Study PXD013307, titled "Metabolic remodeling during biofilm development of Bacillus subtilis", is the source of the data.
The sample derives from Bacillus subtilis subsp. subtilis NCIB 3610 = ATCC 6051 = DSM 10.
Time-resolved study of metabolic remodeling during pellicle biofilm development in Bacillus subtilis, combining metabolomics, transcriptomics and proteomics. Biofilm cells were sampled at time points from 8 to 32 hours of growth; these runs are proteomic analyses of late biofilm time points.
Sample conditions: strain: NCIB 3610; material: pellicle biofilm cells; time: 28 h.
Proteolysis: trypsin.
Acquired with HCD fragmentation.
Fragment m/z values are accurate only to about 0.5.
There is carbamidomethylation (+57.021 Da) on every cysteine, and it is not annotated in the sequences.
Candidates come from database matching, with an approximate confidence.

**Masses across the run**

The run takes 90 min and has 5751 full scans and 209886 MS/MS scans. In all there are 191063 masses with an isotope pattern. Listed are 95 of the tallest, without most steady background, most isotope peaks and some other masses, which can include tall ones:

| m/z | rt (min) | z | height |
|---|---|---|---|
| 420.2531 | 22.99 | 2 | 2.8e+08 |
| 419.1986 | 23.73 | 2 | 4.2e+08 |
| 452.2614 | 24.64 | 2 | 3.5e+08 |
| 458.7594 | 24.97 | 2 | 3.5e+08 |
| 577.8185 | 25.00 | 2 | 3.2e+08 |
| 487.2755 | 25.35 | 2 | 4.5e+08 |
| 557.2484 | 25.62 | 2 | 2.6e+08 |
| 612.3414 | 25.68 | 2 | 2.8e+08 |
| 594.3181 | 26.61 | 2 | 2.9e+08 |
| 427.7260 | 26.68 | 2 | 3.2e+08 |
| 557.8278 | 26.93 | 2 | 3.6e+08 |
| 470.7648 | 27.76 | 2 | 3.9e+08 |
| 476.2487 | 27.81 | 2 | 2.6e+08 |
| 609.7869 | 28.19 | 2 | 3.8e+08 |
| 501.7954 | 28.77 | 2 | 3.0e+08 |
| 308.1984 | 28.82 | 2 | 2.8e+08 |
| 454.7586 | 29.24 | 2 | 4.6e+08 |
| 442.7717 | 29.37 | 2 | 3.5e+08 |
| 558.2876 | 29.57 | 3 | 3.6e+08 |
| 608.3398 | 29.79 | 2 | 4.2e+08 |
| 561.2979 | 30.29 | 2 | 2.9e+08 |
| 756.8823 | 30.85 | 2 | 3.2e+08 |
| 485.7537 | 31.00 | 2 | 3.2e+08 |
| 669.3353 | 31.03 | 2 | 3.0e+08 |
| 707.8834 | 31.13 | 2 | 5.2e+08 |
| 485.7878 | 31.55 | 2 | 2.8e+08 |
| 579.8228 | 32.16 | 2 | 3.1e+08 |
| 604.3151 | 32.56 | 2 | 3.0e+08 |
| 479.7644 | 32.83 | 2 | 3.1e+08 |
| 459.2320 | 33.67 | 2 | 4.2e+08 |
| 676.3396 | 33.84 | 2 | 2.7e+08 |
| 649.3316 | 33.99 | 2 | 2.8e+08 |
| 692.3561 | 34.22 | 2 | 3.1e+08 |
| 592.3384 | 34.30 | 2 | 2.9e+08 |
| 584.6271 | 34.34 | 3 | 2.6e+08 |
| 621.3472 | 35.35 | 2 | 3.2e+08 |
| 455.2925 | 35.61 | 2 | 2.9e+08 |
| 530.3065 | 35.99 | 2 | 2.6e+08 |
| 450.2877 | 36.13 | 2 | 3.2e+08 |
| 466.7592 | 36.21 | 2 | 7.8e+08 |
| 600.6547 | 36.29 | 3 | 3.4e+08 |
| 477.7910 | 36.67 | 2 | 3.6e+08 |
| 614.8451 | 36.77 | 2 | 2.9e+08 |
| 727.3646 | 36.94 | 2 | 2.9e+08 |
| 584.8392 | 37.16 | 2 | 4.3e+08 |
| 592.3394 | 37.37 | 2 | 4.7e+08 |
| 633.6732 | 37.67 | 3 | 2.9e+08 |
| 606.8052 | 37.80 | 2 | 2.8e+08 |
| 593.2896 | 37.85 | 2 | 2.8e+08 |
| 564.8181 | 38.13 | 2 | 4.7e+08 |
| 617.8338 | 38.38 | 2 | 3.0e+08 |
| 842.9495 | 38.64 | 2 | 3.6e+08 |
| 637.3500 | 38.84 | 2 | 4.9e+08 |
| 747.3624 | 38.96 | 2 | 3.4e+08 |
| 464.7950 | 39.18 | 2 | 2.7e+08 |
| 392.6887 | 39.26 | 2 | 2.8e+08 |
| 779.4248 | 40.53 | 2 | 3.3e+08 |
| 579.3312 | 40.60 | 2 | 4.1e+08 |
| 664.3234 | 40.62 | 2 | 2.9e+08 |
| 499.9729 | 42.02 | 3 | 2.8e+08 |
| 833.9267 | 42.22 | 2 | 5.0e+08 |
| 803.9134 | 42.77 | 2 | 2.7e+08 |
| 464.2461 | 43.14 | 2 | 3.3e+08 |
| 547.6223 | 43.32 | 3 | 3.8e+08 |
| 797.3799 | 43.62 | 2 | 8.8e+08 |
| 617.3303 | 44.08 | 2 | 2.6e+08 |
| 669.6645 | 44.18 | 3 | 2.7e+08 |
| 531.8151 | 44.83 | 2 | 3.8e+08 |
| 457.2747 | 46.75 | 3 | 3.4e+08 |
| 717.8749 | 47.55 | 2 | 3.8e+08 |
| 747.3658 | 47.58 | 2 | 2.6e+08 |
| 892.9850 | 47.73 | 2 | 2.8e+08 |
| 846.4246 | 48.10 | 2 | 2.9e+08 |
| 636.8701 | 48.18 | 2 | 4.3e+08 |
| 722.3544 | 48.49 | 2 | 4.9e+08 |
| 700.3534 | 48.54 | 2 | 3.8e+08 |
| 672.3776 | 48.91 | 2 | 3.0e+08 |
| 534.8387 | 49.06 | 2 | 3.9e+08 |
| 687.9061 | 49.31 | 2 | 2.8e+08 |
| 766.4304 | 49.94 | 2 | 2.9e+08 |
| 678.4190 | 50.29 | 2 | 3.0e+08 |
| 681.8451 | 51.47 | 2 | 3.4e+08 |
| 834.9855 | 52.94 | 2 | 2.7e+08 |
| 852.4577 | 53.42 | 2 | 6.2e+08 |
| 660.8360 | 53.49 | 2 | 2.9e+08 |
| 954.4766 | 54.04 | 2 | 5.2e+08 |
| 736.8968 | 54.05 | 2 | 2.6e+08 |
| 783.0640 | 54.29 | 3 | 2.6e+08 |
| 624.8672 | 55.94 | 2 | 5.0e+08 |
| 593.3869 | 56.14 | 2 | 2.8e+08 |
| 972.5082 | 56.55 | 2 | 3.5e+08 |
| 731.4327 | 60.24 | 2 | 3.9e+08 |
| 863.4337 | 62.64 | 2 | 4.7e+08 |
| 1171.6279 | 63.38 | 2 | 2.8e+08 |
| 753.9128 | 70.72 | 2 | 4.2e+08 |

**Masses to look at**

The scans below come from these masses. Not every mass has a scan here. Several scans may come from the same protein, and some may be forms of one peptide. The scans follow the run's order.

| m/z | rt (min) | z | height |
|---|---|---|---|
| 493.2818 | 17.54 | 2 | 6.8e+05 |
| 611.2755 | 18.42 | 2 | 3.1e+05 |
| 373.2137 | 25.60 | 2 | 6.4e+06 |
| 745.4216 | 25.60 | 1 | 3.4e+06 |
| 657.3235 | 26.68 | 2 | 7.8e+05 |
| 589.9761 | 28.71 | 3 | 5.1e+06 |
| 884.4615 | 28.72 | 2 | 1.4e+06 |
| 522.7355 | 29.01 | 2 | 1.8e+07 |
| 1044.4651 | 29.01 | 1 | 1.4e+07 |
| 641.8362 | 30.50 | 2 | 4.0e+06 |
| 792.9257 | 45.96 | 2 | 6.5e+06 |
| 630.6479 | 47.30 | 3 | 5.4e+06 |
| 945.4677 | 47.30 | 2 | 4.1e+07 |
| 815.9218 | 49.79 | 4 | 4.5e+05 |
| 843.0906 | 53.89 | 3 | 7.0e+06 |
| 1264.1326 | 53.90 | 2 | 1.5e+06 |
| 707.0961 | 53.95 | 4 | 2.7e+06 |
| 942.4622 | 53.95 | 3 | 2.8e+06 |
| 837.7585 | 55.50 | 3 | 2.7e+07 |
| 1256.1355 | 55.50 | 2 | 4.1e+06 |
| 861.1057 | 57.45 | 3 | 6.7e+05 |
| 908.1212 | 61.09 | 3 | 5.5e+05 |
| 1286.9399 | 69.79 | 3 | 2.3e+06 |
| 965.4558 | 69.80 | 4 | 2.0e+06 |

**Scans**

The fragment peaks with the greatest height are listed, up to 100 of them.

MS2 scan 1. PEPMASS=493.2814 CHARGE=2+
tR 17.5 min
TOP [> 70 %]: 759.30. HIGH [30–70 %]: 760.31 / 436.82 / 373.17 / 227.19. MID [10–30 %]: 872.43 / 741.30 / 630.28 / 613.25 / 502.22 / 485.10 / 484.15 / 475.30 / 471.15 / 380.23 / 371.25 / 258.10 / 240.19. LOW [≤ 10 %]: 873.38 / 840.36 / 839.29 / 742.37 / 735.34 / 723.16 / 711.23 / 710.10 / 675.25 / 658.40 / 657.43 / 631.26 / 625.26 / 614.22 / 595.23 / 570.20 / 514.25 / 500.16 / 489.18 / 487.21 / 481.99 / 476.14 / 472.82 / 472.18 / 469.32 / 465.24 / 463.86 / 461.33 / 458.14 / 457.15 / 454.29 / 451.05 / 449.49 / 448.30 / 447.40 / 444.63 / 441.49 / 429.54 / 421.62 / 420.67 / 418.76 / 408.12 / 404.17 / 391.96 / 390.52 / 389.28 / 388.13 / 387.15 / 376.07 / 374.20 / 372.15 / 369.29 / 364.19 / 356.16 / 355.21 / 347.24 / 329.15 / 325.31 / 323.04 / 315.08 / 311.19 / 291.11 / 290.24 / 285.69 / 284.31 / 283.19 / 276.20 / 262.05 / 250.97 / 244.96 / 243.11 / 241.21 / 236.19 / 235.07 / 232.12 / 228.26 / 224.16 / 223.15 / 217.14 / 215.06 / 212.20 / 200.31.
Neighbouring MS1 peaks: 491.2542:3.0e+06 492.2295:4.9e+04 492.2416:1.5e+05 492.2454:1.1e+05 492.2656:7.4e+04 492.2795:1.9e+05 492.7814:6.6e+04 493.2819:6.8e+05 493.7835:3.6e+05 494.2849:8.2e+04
Fragment assignments:
y2 +EK	276.20
y3 +P	373.17
y4 +E	502.22
y5 +K	630.28
y6 +E	759.30
y6(2+)	380.23
y7 +I	872.43
y7(2+)	436.82
b2 +LI	227.19
b3 +E	356.16
y2-H2O	258.10
y3-H2O	355.21
y6-H2O	741.30
y6-H2O(2+)	371.25
b5 or y5-NH3	613.25
y3 iso1	374.20
y5 iso1	631.26
y6 iso1	760.31
y7 iso1	873.38
Suggested sequence: LIEKEPEK
Match probability: 99%
Alternatives: none close
From: NAD-dependent malic enzyme 1 (mleA, P54572)

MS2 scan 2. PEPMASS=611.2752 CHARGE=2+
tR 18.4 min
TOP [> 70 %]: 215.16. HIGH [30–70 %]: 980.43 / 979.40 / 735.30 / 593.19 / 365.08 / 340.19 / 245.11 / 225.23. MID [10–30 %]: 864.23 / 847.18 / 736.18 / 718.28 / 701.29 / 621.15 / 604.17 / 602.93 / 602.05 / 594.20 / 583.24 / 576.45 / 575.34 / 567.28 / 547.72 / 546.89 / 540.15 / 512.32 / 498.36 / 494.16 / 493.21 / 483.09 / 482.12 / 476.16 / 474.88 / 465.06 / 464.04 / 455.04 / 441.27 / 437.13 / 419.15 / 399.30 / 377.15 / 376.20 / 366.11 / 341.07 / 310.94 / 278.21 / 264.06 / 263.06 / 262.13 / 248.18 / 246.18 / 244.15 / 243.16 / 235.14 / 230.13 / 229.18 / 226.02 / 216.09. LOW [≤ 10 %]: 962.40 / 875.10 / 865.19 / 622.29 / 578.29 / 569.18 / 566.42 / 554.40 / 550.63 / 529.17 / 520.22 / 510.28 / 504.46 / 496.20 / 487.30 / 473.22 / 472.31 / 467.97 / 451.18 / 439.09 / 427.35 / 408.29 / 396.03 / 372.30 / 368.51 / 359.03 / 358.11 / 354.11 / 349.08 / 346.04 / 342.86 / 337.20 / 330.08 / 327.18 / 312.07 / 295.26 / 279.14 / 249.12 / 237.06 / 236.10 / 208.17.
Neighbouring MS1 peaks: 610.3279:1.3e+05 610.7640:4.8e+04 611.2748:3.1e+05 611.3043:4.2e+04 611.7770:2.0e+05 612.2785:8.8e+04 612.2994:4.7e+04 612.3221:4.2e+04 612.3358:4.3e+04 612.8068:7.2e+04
Fragment assignments:
y2 +MK	278.21
y3 +S	365.08
y4 +Q	493.21
y5 +Q	621.15
y6 +N	735.30
y7 +E	864.23
y8 +D	979.40
y9(2+) +L	546.89
b2 +EL	243.16
b3 +D	358.11
b4 +E	487.30
y4-NH3	476.16
y8-NH3	962.40
b2-H2O	225.23
b3-H2O	340.19
b5-H2O	583.24
a2	215.16
a3	330.08
y3 iso1	366.11
y6 iso1	736.18
y7 iso1	865.19
y8 iso1	980.43
Suggested sequence: ELDENQQSMK
Match probability: 99%
Alternatives: none close
From: SPbeta prophage-derived pesticidal crystal protein-like YokG (yokG, O32000)

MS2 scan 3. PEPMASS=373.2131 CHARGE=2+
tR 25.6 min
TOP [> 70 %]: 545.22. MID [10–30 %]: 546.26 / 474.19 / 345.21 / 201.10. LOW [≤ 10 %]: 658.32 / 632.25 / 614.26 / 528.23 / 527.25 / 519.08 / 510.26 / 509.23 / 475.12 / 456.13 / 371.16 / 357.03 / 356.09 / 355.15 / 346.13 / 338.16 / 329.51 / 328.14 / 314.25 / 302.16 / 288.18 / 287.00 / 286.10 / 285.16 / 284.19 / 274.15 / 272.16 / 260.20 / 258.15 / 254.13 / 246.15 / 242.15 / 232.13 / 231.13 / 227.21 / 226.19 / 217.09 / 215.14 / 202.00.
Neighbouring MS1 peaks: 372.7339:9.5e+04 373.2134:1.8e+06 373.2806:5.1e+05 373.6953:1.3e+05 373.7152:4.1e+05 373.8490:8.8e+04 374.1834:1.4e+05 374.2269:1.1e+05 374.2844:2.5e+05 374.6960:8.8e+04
Fragment assignments:
y2 +GR	232.13
y3 +L	345.21
y4 +E	474.19
y5 +A	545.22
b2 +SL	201.10
b3 +A	272.16
y2-NH3	215.14
y3-NH3	328.14
y5-NH3	528.23
y4 iso1	475.12
y5 iso1	546.26
Suggested sequence: SLAELGR
Match probability: 90%
Alternatives: none close
From: NAD-dependent malic enzyme 1 (mleA, P54572)

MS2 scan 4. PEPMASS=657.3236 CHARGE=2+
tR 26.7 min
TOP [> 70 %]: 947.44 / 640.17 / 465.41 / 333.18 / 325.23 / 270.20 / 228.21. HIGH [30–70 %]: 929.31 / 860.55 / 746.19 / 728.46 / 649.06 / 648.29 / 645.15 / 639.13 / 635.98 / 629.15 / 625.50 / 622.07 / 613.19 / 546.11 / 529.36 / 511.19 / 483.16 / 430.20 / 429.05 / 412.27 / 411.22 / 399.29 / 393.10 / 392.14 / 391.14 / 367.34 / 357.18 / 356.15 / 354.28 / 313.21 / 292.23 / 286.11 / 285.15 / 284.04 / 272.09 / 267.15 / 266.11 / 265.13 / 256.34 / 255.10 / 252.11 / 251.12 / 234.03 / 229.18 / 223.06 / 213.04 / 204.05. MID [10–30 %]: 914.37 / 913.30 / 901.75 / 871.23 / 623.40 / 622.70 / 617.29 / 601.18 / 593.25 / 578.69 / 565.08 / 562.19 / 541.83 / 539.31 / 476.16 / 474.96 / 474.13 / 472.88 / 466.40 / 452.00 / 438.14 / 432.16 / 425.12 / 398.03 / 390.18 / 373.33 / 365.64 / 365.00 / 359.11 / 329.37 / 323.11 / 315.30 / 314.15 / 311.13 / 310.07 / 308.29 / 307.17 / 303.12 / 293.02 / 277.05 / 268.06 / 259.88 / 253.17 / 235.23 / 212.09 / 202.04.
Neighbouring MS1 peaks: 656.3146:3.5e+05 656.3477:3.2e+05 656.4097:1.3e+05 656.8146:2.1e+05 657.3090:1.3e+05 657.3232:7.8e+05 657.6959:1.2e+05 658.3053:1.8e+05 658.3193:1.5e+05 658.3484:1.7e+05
Fragment assignments:
y2 +QG	204.05
y3 +Y	367.34
b2 +AK[Butyryl]	270.20
b3 +E	399.29
b4 +F	546.11
b7 +VTN	860.55
b8 +S	947.44
prec-H2O(2+)	648.29
Suggested sequence: AK[Butyryl]EFVTNSYQG
Match probability: 60%
Alternatives: none close
From: SPbeta prophage-derived pesticidal crystal protein-like YokG (yokG, O32000) (or a close relative), if the peptide is right

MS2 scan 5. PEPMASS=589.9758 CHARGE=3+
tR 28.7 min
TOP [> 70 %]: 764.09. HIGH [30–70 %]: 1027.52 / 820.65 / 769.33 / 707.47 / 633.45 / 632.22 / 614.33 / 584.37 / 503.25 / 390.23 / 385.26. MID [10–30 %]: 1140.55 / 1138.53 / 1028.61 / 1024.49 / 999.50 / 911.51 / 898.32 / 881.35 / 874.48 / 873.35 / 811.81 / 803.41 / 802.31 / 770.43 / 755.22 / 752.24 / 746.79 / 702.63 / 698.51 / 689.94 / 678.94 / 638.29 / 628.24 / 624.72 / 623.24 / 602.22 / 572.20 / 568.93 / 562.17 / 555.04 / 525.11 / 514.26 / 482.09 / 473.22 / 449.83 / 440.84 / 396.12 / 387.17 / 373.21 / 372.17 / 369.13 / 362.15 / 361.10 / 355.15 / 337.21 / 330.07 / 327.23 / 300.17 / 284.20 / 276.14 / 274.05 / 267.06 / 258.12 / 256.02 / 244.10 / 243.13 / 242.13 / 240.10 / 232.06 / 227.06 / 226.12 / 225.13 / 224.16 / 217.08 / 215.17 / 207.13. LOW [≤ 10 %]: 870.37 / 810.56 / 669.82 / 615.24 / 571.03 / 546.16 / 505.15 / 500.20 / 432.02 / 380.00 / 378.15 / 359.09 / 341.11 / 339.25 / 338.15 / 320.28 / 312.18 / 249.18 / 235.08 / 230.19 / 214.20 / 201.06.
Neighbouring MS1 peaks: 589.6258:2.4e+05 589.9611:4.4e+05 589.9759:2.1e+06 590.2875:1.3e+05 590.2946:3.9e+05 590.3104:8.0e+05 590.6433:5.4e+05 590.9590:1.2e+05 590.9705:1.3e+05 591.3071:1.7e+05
Fragment assignments:
y2 +EK	276.14
y3 +N	390.23
y4 +I	503.25
y5 +E	632.22
y6 +H	769.33
y6(2+)	385.26
y7 +E	898.32
y7(2+)	449.83
y8 +E	1027.52
y8(2+)	514.26
y9 +L	1140.55
y9(2+)	571.03
y10(2+) +S	614.33
y11(2+) +E	678.94
y12(2+) +G	707.47
y13(2+) +L	764.09
y14(2+) +L	820.65
b2 +KL	242.13
b3 +L	355.15
b6 +GES	628.24
b8 +LE	870.37
b9 +E	999.50
b9(2+)	500.20
b10(2+) +H	568.93
b12(2+) +EI	689.94
b13(2+) +N	746.79
b2-H2O	224.16
a2	214.20
a3	327.23
prec-H2O(3+)	584.37
y6 iso1	770.43
y8 iso1	1028.61
Suggested sequence: KLLGESLEEHEINEK
Match probability: 99%
Alternatives: none close
From: SPbeta prophage-derived pesticidal crystal protein-like YokG (yokG, O32000)

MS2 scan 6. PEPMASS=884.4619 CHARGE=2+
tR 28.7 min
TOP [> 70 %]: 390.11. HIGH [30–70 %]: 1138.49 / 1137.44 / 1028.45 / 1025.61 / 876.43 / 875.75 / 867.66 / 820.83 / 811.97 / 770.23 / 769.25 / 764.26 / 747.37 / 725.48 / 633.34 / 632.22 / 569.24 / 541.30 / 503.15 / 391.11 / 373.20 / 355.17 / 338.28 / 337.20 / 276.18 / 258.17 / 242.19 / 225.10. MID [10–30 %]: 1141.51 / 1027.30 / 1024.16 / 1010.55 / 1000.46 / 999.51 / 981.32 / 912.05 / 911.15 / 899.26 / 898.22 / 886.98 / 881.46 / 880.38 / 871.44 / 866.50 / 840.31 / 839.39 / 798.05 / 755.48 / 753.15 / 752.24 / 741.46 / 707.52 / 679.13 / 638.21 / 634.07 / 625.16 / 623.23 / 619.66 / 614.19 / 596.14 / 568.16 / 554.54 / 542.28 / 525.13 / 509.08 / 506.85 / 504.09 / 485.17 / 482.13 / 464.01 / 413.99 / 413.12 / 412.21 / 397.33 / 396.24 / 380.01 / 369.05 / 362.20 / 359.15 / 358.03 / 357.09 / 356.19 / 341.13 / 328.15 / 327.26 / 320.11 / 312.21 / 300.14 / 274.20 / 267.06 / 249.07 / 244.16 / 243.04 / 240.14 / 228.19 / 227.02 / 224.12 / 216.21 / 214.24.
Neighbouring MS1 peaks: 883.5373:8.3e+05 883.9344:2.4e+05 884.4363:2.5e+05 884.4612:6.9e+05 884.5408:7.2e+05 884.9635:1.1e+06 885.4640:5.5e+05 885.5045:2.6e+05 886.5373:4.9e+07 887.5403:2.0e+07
The same neutral mass as scan 5, at another charge and at about the same time. Shared peaks include scan 5's y3, y4, y5, y6, y7, y8, y13(2+) and y14(2+).
Fragment assignments:
y2 +EK	276.18
y3 +N	390.11
y4 +I	503.15
y5 +E	632.22
y6 +H	769.25
y7 +E	898.22
y8 +E	1027.30
y13(2+)	764.26
y14(2+) +L	820.83
b2 +KL	242.19
b3 +L	355.17
b4 +G	412.21
b5 +E	541.30
b7 +SL	741.46
b9 +EE	999.51
b11(2+) +HE	633.34
y4-H2O	485.17
y6-NH3	752.24
b2-H2O	224.12
b2-NH3	225.10
b3-H2O	337.20
a3	327.26
y5-H2O or y10(2+)	614.19
prec-H2O(2+)	875.75
b3 iso1	356.19
Suggested sequence: KLLGESLEEHEINEK
Match probability: 99%
Alternatives: none close
From: SPbeta prophage-derived pesticidal crystal protein-like YokG (yokG, O32000)

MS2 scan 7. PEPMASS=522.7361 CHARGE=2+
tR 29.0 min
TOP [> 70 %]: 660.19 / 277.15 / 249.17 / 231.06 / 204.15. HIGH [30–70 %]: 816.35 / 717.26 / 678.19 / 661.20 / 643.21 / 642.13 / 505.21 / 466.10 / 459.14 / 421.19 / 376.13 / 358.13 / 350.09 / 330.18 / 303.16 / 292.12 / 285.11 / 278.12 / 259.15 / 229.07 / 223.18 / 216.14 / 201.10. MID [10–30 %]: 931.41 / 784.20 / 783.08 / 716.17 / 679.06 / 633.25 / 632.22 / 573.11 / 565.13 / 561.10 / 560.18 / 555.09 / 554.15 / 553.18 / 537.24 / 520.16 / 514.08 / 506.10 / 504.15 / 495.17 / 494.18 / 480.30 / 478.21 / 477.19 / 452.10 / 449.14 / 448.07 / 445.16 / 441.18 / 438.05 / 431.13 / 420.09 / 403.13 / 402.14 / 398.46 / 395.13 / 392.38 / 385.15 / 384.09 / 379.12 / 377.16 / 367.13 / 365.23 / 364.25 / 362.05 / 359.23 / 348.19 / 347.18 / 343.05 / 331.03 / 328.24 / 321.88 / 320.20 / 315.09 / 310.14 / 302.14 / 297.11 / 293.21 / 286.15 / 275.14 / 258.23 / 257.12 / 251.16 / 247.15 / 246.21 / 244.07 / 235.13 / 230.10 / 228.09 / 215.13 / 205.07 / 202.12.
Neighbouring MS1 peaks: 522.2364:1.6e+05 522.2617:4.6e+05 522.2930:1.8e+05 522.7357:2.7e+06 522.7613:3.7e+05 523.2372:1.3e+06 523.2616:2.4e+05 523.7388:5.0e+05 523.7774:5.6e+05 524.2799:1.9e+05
Fragment assignments:
y2 +QG	204.15
y3 +Y	367.13
b2 +EF	277.15
b3 +V	376.13
b4 +T	477.19
b6 +NS	678.19
b2-H2O	259.15
b3-H2O	358.13
a2	249.17
a3	348.19
b3-H2O iso1	359.23
b6 iso1	679.06
Suggested sequence: EFVTNSYQG
Match probability: 95%
Alternatives: none close
From: SPbeta prophage-derived pesticidal crystal protein-like YokG (yokG, O32000) (or a close relative)

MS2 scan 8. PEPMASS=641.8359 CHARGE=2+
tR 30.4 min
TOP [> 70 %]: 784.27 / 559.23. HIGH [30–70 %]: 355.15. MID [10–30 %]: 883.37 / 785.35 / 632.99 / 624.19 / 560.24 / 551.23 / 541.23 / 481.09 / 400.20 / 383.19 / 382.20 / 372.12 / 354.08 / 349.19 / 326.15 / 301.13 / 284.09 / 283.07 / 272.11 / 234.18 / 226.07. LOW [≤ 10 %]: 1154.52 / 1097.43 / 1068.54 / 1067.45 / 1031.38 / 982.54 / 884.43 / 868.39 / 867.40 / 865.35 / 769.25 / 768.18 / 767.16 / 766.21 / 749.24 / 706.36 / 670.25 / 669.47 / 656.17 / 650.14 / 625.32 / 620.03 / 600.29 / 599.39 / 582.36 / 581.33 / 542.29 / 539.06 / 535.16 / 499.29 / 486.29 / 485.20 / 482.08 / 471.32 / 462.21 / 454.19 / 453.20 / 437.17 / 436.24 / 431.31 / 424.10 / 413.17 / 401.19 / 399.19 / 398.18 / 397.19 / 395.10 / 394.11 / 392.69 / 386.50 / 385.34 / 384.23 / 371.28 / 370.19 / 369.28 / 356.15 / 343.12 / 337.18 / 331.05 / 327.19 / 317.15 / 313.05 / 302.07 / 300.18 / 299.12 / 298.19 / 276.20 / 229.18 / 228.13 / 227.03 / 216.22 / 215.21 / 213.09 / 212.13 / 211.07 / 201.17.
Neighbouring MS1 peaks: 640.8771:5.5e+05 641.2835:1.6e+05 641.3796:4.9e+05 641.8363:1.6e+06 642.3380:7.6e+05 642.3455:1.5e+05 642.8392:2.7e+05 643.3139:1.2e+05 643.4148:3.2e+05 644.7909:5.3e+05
Fragment assignments:
y2 +SK	234.18
y3 +D	349.19
y4 +L	462.21
y5 +P	559.23
y7 +PQ	784.27
y8 +V	883.37
y9 +V	982.54
b3 +QGD	301.13
b4 +V	400.20
b5 +V	499.29
y5-H2O	541.23
y6-H2O	669.47
b3-H2O	283.07
b4-H2O	382.20
b4-NH3	383.19
b7-H2O	706.36
a4	372.12
a5	471.32
prec-H2O(2+)	632.99
b4-NH3 iso1	384.23
b4 iso1	401.19
y5 iso1	560.24
y7 iso1	785.35
y8 iso1	884.43
Suggested sequence: QGDVVPQPLDSK
Match probability: 99%
Alternatives: none close
From: NAD-dependent malic enzyme 1 (mleA, P54572)

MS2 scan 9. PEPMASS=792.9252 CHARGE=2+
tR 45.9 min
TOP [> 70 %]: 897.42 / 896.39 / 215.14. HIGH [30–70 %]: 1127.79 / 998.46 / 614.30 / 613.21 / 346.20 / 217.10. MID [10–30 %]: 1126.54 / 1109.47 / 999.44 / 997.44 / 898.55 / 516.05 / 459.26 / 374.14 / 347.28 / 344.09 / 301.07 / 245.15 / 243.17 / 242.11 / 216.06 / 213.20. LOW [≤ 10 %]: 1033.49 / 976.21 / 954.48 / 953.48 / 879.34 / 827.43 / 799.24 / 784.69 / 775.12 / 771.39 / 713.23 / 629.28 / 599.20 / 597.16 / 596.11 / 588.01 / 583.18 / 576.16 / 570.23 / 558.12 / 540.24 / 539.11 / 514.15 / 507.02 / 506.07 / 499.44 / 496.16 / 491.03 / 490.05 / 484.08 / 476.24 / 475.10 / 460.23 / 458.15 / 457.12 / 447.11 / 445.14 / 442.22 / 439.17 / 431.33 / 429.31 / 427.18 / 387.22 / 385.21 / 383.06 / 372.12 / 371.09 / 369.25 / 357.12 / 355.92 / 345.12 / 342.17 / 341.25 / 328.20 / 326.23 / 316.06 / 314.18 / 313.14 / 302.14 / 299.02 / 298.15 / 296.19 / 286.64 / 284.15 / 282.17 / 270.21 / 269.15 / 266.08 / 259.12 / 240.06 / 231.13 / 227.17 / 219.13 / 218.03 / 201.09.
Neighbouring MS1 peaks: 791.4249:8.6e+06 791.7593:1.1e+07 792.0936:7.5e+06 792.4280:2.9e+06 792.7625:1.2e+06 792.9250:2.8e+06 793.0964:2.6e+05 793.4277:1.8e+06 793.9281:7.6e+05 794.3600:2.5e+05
Fragment assignments:
y6	613.21
y9 +PSV	896.39
y10 +T	997.44
y10(2+)	499.44
b2 +TL	215.14
b3 +M	346.20
b5-H2O	570.23
b9-H2O	954.48
a4	431.33
y4 or b4	459.26
y11 or b11	1126.54
Suggested sequence: TLMIETPSVPGNLGR
Match probability: 99%
Alternatives: none close
From: NAD-dependent malic enzyme 1 (mleA, P54572)

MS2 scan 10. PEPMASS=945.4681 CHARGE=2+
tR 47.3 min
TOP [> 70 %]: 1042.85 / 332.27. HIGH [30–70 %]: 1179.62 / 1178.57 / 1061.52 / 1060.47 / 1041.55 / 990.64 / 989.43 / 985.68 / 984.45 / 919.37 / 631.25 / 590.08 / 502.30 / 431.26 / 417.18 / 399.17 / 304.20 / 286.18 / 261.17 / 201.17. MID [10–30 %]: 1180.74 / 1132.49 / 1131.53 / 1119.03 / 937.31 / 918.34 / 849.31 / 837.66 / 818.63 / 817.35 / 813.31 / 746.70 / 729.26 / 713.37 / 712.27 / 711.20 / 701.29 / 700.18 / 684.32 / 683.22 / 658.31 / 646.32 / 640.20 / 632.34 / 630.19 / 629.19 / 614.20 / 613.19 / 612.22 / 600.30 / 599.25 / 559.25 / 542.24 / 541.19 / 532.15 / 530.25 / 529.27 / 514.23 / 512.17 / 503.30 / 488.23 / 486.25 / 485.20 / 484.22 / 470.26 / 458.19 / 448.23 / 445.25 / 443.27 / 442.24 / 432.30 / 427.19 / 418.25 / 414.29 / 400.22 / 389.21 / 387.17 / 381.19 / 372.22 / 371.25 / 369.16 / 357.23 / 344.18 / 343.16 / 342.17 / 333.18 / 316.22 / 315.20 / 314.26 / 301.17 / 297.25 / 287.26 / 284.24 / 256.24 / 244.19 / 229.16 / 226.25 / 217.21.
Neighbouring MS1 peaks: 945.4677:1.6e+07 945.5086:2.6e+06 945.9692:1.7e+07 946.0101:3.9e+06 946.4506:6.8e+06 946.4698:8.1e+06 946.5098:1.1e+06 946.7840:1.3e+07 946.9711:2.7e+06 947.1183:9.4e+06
Fragment assignments:
y2 +NK	261.17
y3 +A	332.27
y4 +V	431.26
y5 +A	502.30
y6 +E	631.25
y7 +W	817.35
y8 +T	918.34
y9 +A	989.43
y10 +A	1060.47
y11 +A	1131.53
b2 +LS	201.17
b4 +TD	417.18
y3-H2O	314.26
y5-H2O	484.22
b3-H2O	284.24
b4-H2O	399.17
b5-H2O	512.17
b8-NH3	813.31
a4	389.21
b4-H2O iso1	400.22
b4 iso1	418.25
y5 iso1	503.30
y6 iso1	632.34
Suggested sequence: LSTDLDNAAATWEAVANK
Match probability: 99%
Alternatives: none close
From: SPbeta prophage-derived pesticidal crystal protein-like YokG (yokG, O32000)

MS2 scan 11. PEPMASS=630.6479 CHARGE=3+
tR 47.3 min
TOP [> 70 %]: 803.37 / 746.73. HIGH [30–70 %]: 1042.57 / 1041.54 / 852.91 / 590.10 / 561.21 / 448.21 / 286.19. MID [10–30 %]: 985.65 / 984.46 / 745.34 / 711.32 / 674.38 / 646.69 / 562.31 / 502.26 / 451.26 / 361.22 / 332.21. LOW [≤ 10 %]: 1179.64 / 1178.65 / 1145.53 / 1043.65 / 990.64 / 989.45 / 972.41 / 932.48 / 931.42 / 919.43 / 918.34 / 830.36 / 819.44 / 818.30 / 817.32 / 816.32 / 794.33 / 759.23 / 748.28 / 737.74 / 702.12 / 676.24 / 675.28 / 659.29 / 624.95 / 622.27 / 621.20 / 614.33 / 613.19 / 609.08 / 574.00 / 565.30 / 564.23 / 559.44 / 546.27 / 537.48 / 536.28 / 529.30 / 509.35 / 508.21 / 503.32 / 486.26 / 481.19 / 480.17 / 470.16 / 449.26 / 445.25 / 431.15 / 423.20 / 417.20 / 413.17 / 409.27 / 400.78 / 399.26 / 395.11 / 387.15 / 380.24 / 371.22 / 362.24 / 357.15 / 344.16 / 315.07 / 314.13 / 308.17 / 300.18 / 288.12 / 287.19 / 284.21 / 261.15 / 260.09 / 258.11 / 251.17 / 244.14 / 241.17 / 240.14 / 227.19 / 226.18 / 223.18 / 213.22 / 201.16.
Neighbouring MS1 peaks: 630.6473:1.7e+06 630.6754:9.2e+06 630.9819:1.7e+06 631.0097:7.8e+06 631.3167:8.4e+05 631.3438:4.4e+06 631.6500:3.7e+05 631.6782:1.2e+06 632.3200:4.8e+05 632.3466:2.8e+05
The same neutral mass as scan 10, in a different charge state and at about the same time. The peaks in common include scan 10's b4, y2, y3, y4, y5, y7, y8 and y9.
Fragment assignments:
y2 +NK	261.15
y3 +A	332.21
y4 +V	431.15
y5 +A	502.26
y7 +WE	817.32
y8 +T	918.34
y9 +A	989.45
b2 +LS	201.16
b4 +TD	417.20
b7 +LDN	759.23
b8 +A	830.36
b9(2+) +A	451.26
b10 +A	972.41
y3-H2O	314.13
y6-H2O	613.19
y5 iso1	503.32
y6-H2O iso1	614.33
y8 iso1	919.43
Suggested sequence: LSTDLDNAAATWEAVANK
Match probability: 90%
Alternatives: none close
From: SPbeta prophage-derived pesticidal crystal protein-like YokG (yokG, O32000)

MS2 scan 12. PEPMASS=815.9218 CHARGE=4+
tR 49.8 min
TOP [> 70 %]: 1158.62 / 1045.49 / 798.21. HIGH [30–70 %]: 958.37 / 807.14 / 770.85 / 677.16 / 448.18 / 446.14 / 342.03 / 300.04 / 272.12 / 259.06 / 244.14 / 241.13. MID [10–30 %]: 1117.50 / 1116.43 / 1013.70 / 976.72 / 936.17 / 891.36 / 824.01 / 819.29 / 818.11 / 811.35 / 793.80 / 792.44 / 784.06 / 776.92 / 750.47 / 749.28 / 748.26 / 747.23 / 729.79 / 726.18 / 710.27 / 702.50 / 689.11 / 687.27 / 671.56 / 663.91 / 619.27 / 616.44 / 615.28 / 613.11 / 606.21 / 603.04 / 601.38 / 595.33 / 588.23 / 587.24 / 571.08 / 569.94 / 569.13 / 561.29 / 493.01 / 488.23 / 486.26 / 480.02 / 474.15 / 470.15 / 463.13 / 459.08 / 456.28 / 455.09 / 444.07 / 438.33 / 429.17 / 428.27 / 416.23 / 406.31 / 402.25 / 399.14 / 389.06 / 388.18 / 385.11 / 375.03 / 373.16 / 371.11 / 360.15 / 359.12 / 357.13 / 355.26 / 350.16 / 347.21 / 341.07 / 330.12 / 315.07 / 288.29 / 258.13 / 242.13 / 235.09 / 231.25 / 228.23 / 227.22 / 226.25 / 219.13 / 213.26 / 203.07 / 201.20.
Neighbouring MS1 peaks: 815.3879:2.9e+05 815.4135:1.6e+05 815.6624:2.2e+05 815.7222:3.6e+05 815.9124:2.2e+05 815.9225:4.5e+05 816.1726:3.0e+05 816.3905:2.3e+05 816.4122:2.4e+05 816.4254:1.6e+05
Fragment assignments:
y3 +ACR	406.31
y5 +IS	606.21
b3 +LKE	371.11
y3-H2O	388.18
y6 or b18(3+)	677.16
prec-H2O(4+)	811.35
Suggested sequence: LKEELNIPVMHDDQHGTAVVTLAAAISACR as its M+1 isotope
Match probability: 60%
Alternatives: none close
From: NAD-dependent malic enzyme 1 (mleA, P54572), if the peptide is right

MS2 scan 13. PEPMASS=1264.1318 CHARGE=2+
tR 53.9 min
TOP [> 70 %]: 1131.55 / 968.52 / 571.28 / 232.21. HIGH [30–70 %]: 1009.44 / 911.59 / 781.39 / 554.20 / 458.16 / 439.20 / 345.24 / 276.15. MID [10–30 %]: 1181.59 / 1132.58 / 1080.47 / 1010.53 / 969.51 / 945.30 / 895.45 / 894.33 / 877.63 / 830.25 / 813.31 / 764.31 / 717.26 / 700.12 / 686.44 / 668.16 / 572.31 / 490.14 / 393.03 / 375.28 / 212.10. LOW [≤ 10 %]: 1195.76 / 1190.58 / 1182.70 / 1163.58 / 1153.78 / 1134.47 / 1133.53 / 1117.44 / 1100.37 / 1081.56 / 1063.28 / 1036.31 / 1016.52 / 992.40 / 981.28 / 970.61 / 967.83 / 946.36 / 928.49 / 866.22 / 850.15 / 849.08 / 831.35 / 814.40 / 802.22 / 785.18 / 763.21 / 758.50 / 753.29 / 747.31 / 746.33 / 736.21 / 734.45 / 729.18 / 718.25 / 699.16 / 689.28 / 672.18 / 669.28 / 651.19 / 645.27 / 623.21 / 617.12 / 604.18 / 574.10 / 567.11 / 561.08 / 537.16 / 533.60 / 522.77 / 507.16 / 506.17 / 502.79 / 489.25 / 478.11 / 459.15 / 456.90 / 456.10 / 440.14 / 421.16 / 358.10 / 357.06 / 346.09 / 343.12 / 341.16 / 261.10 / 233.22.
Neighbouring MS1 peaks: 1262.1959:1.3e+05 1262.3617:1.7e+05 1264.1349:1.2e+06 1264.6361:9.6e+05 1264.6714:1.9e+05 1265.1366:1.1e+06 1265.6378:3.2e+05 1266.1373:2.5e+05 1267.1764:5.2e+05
Fragment assignments:
y2 +GR	232.21
y3 +L	345.24
y4 +L	458.16
y5 +L	571.28
y6 +D	686.44
y8 +PQ	911.59
y9 +G	968.52
y10 +Y	1131.55
y21(2+)	1190.58
b2 +M[Oxidation]K	276.15
b3 +Y	439.20
b4 +D	554.20
b5 +N	668.16
b6 +L	781.39
b7 +L	894.33
b8 +D	1009.44
b9 +A	1080.47
b10 +T	1181.59
b3-H2O	421.16
b4-NH3	537.16
b5-NH3	651.19
b6-NH3	764.31
b8-NH3	992.40
b10-H2O	1163.58
a6	753.29
b3 iso1	440.14
y4 iso1	459.15
y5 iso1	572.31
b7 iso1	895.45
y9 iso1	969.51
b8 iso1	1010.53
b9 iso1	1081.56
y10 iso1	1132.58
b10 iso1	1182.70
Suggested sequence: M[Oxidation]KYDNLLDATSQYGPQDLLLGR
Match probability: 99%
Alternatives: none close
From: SPbeta prophage-derived pesticidal crystal protein-like YokG (yokG, O32000)

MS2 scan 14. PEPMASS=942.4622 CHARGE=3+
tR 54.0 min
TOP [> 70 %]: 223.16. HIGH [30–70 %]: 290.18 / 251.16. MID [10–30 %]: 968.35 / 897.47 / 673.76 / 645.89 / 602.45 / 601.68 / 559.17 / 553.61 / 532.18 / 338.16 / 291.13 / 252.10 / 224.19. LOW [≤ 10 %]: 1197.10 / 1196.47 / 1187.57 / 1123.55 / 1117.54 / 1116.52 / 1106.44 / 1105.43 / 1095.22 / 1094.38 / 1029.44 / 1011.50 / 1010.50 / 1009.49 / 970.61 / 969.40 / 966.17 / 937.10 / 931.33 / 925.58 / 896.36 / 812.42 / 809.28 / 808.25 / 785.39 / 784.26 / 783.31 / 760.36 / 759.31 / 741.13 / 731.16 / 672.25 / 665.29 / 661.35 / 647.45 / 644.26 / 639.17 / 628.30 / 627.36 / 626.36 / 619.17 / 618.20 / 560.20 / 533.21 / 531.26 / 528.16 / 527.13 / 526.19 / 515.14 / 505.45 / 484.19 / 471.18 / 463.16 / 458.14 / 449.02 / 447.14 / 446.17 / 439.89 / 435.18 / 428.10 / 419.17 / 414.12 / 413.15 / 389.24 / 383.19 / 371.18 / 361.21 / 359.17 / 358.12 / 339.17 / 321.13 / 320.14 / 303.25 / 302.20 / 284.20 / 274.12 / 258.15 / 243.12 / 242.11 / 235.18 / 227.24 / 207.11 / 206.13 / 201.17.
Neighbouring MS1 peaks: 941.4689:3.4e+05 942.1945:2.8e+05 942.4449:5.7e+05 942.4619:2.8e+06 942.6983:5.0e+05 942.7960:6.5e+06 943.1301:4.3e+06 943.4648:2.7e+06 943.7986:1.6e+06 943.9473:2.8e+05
Fragment assignments:
y2 +DR	290.18
y3 +E	419.17
y4 +I	532.18
y5 +E	661.35
y6 +F	808.25
y7 +C	968.35
y8 +H	1105.43
y9(2+) +P	601.68
y11(2+) +GS	673.76
b2 +HI	251.16
b3 +S	338.16
b4 +P	435.18
b6 +GF	639.17
b8 +SG	783.31
b9 +I	896.36
y4-NH3	515.14
a2	223.16
Suggested sequence: HISPGFSGILLEDIGSPHCFEIEDR
Match probability: 99%
Alternatives: none close
From: NAD-dependent malic enzyme 1 (mleA, P54572)

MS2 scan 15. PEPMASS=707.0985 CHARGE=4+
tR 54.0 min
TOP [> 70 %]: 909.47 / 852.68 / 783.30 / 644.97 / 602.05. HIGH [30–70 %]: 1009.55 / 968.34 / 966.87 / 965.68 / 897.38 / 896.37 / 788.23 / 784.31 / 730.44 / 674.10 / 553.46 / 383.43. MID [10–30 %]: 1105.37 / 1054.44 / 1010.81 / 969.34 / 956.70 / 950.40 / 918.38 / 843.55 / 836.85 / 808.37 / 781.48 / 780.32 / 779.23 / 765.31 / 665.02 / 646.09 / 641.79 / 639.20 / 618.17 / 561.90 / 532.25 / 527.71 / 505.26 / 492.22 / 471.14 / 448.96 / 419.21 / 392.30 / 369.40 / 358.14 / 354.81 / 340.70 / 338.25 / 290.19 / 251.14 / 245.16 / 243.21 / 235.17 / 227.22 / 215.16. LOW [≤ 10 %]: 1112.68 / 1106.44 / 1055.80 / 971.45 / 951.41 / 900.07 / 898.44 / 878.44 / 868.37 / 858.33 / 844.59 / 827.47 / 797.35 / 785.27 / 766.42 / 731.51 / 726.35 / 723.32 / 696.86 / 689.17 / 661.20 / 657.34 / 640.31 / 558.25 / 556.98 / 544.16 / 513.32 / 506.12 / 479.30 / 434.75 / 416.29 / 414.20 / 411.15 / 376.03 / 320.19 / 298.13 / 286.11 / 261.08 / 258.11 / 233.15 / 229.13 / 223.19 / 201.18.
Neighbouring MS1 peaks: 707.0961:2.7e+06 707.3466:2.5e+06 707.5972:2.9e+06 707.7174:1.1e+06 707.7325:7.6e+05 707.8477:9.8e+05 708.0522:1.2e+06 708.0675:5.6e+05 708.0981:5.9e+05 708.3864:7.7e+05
Same neutral mass as scan 14, at another charge and at about the same time. Shared peaks include scan 14's b9, y2, y3, y4, y5, y6, y7 and y8.
Fragment assignments:
y2 +DR	290.19
y3 +E	419.21
y4 +I	532.25
y5 +E	661.20
y6 +F	808.37
y7 +C	968.34
y8 +H	1105.37
y8(2+)	553.46
y12(2+)	730.44
y13(2+) +D	788.23
y14(2+) +E	852.68
y16(2+) +LL	965.68
b2 +HI	251.14
b5 +SPG	492.22
b6 +F	639.20
b7 +S	726.35
b8 +G	783.30
b8(2+)	392.30
b9 +I	896.37
b10(2+) +L	505.26
b11(2+) +L	561.90
b9-H2O	878.44
a2	223.19
a9	868.37
b8-H2O or b21(3+)	765.31
b19(2+) or b10	1009.55
b6 iso1	640.31
b8 iso1	784.31
b9 iso1	897.38
y7 iso1	969.34
y8 iso1	1106.44
Suggested sequence: HISPGFSGILLEDIGSPHCFEIEDR
Match probability: 99%
Alternatives: none close
From: NAD-dependent malic enzyme 1 (mleA, P54572)

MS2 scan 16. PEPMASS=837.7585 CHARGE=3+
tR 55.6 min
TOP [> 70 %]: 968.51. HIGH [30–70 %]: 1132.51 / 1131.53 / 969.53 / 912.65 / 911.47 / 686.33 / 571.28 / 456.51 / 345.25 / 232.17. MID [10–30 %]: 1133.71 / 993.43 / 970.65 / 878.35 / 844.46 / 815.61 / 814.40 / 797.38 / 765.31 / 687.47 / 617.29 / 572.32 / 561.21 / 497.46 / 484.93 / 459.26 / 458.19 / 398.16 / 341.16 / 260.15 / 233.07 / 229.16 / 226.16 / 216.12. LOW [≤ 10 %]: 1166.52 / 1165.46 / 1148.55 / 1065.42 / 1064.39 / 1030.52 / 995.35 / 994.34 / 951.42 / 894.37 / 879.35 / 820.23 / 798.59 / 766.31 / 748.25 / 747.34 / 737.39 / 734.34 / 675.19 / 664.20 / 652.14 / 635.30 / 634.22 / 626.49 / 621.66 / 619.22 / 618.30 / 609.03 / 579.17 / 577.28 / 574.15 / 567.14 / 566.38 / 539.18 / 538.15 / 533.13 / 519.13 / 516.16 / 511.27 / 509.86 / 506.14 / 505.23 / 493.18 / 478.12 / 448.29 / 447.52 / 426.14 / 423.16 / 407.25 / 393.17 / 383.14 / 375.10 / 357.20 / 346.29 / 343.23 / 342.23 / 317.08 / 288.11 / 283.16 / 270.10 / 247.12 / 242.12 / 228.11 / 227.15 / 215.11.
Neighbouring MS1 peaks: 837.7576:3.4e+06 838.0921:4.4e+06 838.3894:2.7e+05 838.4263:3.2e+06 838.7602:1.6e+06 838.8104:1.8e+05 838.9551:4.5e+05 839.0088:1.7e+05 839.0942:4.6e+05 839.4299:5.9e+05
Relative to scan 13, the neutral mass is about 16.00 Da lighter. Shared peaks include that scan's y2, y3, y4, y5, y6, y8, y9 and y10. Shifted by that mass: that scan's b2 to 260.15, b3 to 423.16, b4 to 538.15, b5 to 652.14, b6 to 765.31.
Fragment assignments:
y2 +GR	232.17
y3 +L	345.25
y4 +L	458.19
y5 +L	571.28
y6 +D	686.33
y7 +Q	814.40
y8 +P	911.47
y8(2+)	456.51
y9 +G	968.51
y9(2+)	484.93
y10 +Y	1131.53
y10(2+)	566.38
b2 +MK	260.15
b3 +Y	423.16
b4 +D	538.15
b5 +N	652.14
b6 +L	765.31
b6(2+)	383.14
b7 +L	878.35
b8 +D	993.43
b8(2+)	497.46
b9 +A	1064.39
b10 +T	1165.46
y2-NH3	215.11
y7-NH3	797.38
y9-NH3	951.42
b2-H2O	242.12
b5-H2O	634.22
b6-H2O	747.34
b6-NH3	748.25
y4 iso1	459.26
y5 iso1	572.32
y6 iso1	687.47
b6 iso1	766.31
b7 iso1	879.35
y8 iso1	912.65
y9 iso1	969.53
b8 iso1	994.34
b9 iso1	1065.42
y10 iso1	1132.51
Suggested sequence: MKYDNLLDATSQYGPQDLLLGR
Match probability: 99%
Alternatives: none close
From: SPbeta prophage-derived pesticidal crystal protein-like YokG (yokG, O32000)

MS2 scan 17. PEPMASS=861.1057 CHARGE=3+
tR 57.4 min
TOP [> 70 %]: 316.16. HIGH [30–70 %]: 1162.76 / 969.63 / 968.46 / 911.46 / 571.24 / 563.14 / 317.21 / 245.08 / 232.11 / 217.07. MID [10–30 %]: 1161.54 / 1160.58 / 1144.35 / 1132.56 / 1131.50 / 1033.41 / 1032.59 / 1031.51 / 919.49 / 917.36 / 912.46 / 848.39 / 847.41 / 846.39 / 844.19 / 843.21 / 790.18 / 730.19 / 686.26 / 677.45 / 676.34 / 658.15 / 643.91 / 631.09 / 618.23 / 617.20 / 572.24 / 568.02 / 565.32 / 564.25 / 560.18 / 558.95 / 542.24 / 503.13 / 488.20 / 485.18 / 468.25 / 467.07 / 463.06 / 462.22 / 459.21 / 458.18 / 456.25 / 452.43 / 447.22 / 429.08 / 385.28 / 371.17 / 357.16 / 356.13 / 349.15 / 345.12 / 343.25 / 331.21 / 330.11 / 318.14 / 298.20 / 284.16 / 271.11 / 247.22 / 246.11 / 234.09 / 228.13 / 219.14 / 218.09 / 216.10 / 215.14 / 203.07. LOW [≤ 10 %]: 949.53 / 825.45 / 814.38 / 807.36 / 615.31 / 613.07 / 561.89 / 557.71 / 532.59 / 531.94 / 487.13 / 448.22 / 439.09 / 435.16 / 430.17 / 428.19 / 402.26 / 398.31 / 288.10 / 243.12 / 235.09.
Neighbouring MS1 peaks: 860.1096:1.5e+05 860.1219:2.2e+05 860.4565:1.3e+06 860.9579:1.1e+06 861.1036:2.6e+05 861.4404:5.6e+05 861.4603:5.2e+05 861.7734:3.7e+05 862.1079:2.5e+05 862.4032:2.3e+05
Against scan 16, this peptide measures about 70.04 Da heavier. Recurring here: that scan's y3, y4, y5, y6, y7, y8, y9 and y10. Shifted by that mass: that scan's b2 to 330.11.
Fragment assignments:
y2 +GR	232.11
y3 +L	345.12
y4 +L	458.18
y5 +L	571.24
y6 +D	686.26
y7 +Q	814.38
y8 +P	911.46
y9 +G	968.46
y10 +Y	1131.50
b2 +MK[Butyryl]	330.11
b13(2+) or a6	807.36
y4 iso1	459.21
y5 iso1	572.24
y8 iso1	912.46
Suggested sequence: MK[Butyryl]YDNLLDATSQYGPQDLLLGR
Match probability: 80%
Alternatives: none close
From: SPbeta prophage-derived pesticidal crystal protein-like YokG (yokG, O32000), if the peptide is right

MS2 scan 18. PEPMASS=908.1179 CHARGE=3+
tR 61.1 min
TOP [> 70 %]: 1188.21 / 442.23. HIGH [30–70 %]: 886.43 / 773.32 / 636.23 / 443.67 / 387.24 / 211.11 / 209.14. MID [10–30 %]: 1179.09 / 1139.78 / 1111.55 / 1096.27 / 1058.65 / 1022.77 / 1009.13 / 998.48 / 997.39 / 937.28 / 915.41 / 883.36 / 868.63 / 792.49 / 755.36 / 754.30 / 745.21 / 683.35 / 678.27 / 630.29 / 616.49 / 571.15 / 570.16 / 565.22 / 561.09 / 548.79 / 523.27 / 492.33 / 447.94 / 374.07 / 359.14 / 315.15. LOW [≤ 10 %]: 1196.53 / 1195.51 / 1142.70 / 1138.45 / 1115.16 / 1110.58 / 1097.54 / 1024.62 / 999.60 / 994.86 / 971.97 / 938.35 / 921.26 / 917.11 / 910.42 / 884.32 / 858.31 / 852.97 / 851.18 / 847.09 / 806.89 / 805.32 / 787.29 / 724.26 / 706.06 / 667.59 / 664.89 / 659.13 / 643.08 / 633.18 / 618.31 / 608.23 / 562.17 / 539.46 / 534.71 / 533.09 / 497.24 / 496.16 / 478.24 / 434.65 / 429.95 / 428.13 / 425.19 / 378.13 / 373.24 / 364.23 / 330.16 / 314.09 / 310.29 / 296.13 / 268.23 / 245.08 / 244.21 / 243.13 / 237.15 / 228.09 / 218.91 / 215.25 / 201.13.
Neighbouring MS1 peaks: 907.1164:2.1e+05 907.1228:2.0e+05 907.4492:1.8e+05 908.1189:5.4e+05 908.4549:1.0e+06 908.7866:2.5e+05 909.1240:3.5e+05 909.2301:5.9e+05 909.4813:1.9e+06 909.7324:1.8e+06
Fragment assignments:
y4	442.23
y5 +Q	570.16
y6 +L	683.35
y7 +A	754.30
y8 +E	883.36
y9 +N	997.39
y10 +I	1110.58
y22(2+)	1195.51
b2 +M[Oxidation]A	218.91
b4 +ND	447.94
b5 +I	561.09
b6 +Y	724.26
b8 +NV	937.28
b15(2+)	806.89
b12-H2O(2+)	633.18
a5	533.09
y7 iso1	755.36
b8 iso1	938.35
y9 iso1	998.48
Suggested sequence: M[Oxidation]ANDIYNVGSTTSELINEALQPGLR
Match probability: 99%
Alternatives: none close
From: SPbeta prophage-derived pesticidal crystal protein-like YokG (yokG, O32000)

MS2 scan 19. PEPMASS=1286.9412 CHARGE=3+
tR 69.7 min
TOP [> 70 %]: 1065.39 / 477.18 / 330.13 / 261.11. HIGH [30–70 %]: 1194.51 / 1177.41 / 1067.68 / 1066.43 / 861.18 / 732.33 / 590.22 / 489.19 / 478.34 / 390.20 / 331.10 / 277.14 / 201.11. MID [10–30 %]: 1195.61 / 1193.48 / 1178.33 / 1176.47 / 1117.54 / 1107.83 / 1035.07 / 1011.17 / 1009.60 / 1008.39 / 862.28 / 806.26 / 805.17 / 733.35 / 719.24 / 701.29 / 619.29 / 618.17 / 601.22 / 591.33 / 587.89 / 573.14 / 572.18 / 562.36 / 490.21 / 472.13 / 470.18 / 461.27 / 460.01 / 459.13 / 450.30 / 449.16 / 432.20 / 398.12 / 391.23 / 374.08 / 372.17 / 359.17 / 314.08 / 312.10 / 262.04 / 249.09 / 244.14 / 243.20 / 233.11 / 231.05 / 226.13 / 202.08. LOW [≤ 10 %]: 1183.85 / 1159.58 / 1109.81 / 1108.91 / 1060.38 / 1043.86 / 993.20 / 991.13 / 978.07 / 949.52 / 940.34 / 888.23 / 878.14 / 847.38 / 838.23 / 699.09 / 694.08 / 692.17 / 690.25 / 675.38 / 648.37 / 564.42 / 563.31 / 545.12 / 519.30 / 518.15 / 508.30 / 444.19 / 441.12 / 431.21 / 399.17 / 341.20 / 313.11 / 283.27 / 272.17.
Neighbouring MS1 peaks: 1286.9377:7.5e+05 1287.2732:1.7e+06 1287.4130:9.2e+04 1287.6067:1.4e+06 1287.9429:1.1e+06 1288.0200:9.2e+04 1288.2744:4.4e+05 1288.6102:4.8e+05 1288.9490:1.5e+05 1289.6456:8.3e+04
Fragment assignments:
y2 +NK	261.11
y3 +I	374.08
y4 +D	489.19
y5 +E	618.17
y6 +N	732.33
y7 +E	861.18
y8 +F	1008.39
y9 +G	1065.39
y10 +Q	1193.48
y30(3+)	1177.41
b2 +SL	201.11
b3 +E	330.13
b4 +F	477.18
b5 +I	590.22
b6 +E	719.24
b7 +Q	847.38
y4-NH3	472.13
y5-NH3	601.22
y10-NH3	1176.47
b3-H2O	312.10
b4-H2O	459.13
b6-H2O	701.29
b9-NH3	1060.38
a4	449.16
b4 iso1	478.34
y4 iso1	490.21
b5 iso1	591.33
y6 iso1	733.35
y7 iso1	862.28
y9 iso1	1066.43
Suggested sequence: SLEFIEQTEGNWHSIANQFYSLAQGFENEDINK
Match probability: 99%
Alternatives: none close
From: SPbeta prophage-derived pesticidal crystal protein-like YokG (yokG, O32000)

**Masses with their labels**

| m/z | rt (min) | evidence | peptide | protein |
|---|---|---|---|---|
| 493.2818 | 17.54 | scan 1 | LIEKEPEK | mleA |
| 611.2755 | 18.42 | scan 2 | ELDENQQSMK | yokG |
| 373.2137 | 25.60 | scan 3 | SLAELGR | mleA |
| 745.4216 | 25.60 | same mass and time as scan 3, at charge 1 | SLAELGR | mleA |
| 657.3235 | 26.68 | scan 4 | AK[Butyryl]EFVTNSYQG (uncertain) | yokG (or a close relative), if the peptide is right |
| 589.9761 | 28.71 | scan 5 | KLLGESLEEHEINEK | yokG |
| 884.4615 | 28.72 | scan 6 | KLLGESLEEHEINEK | yokG |
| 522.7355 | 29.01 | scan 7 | EFVTNSYQG | yokG (or a close relative) |
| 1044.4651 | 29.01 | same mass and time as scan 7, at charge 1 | EFVTNSYQG | yokG (or a close relative) |
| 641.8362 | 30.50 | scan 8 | QGDVVPQPLDSK | mleA |
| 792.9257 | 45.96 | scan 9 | TLMIETPSVPGNLGR | mleA |
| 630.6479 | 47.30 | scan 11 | LSTDLDNAAATWEAVANK | yokG |
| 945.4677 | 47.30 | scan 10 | LSTDLDNAAATWEAVANK | yokG |
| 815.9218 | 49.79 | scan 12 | LKEELNIPVMHDDQHGTAVVTLAAAISACR as its M+1 isotope (uncertain) | mleA, if the peptide is right |
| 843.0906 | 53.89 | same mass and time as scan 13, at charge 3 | M[Oxidation]KYDNLLDATSQYGPQDLLLGR | yokG |
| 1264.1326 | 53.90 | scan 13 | M[Oxidation]KYDNLLDATSQYGPQDLLLGR | yokG |
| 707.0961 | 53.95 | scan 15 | HISPGFSGILLEDIGSPHCFEIEDR | mleA |
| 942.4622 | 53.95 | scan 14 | HISPGFSGILLEDIGSPHCFEIEDR | mleA |
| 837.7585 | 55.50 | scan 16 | MKYDNLLDATSQYGPQDLLLGR | yokG |
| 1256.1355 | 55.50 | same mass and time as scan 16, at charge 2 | MKYDNLLDATSQYGPQDLLLGR | yokG |
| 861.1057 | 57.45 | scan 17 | MK[Butyryl]YDNLLDATSQYGPQDLLLGR (uncertain) | yokG, if the peptide is right |
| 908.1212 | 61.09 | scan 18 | M[Oxidation]ANDIYNVGSTTSELINEALQPGLR | yokG |
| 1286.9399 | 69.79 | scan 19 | SLEFIEQTEGNWHSIANQFYSLAQGFENEDINK | yokG |
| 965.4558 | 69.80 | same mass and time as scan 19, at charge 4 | SLEFIEQTEGNWHSIANQFYSLAQGFENEDINK | yokG |

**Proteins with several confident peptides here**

- Scans 1, 3, 8, 9, 14 and 15: 5 peptides of NAD-dependent malic enzyme 1 (mleA, P54572). These scans cover residues 9-23, 104-110, 122-129, 198-222 and 410-421 of its 439 residues. Scan 12 may belong here too.
- Scans 2, 5, 6, 7, 10, 11, 13, 16, 18 and 19: 7 peptides of SPbeta prophage-derived pesticidal crystal protein-like YokG (yokG, O32000). These scans cover residues 1-22, 95-119, 147-156, 211-225, 296-346 and 349-357 of its 357 residues. 1 of the peptides could also come from a close relative. Scans 4 and 17 may belong here too.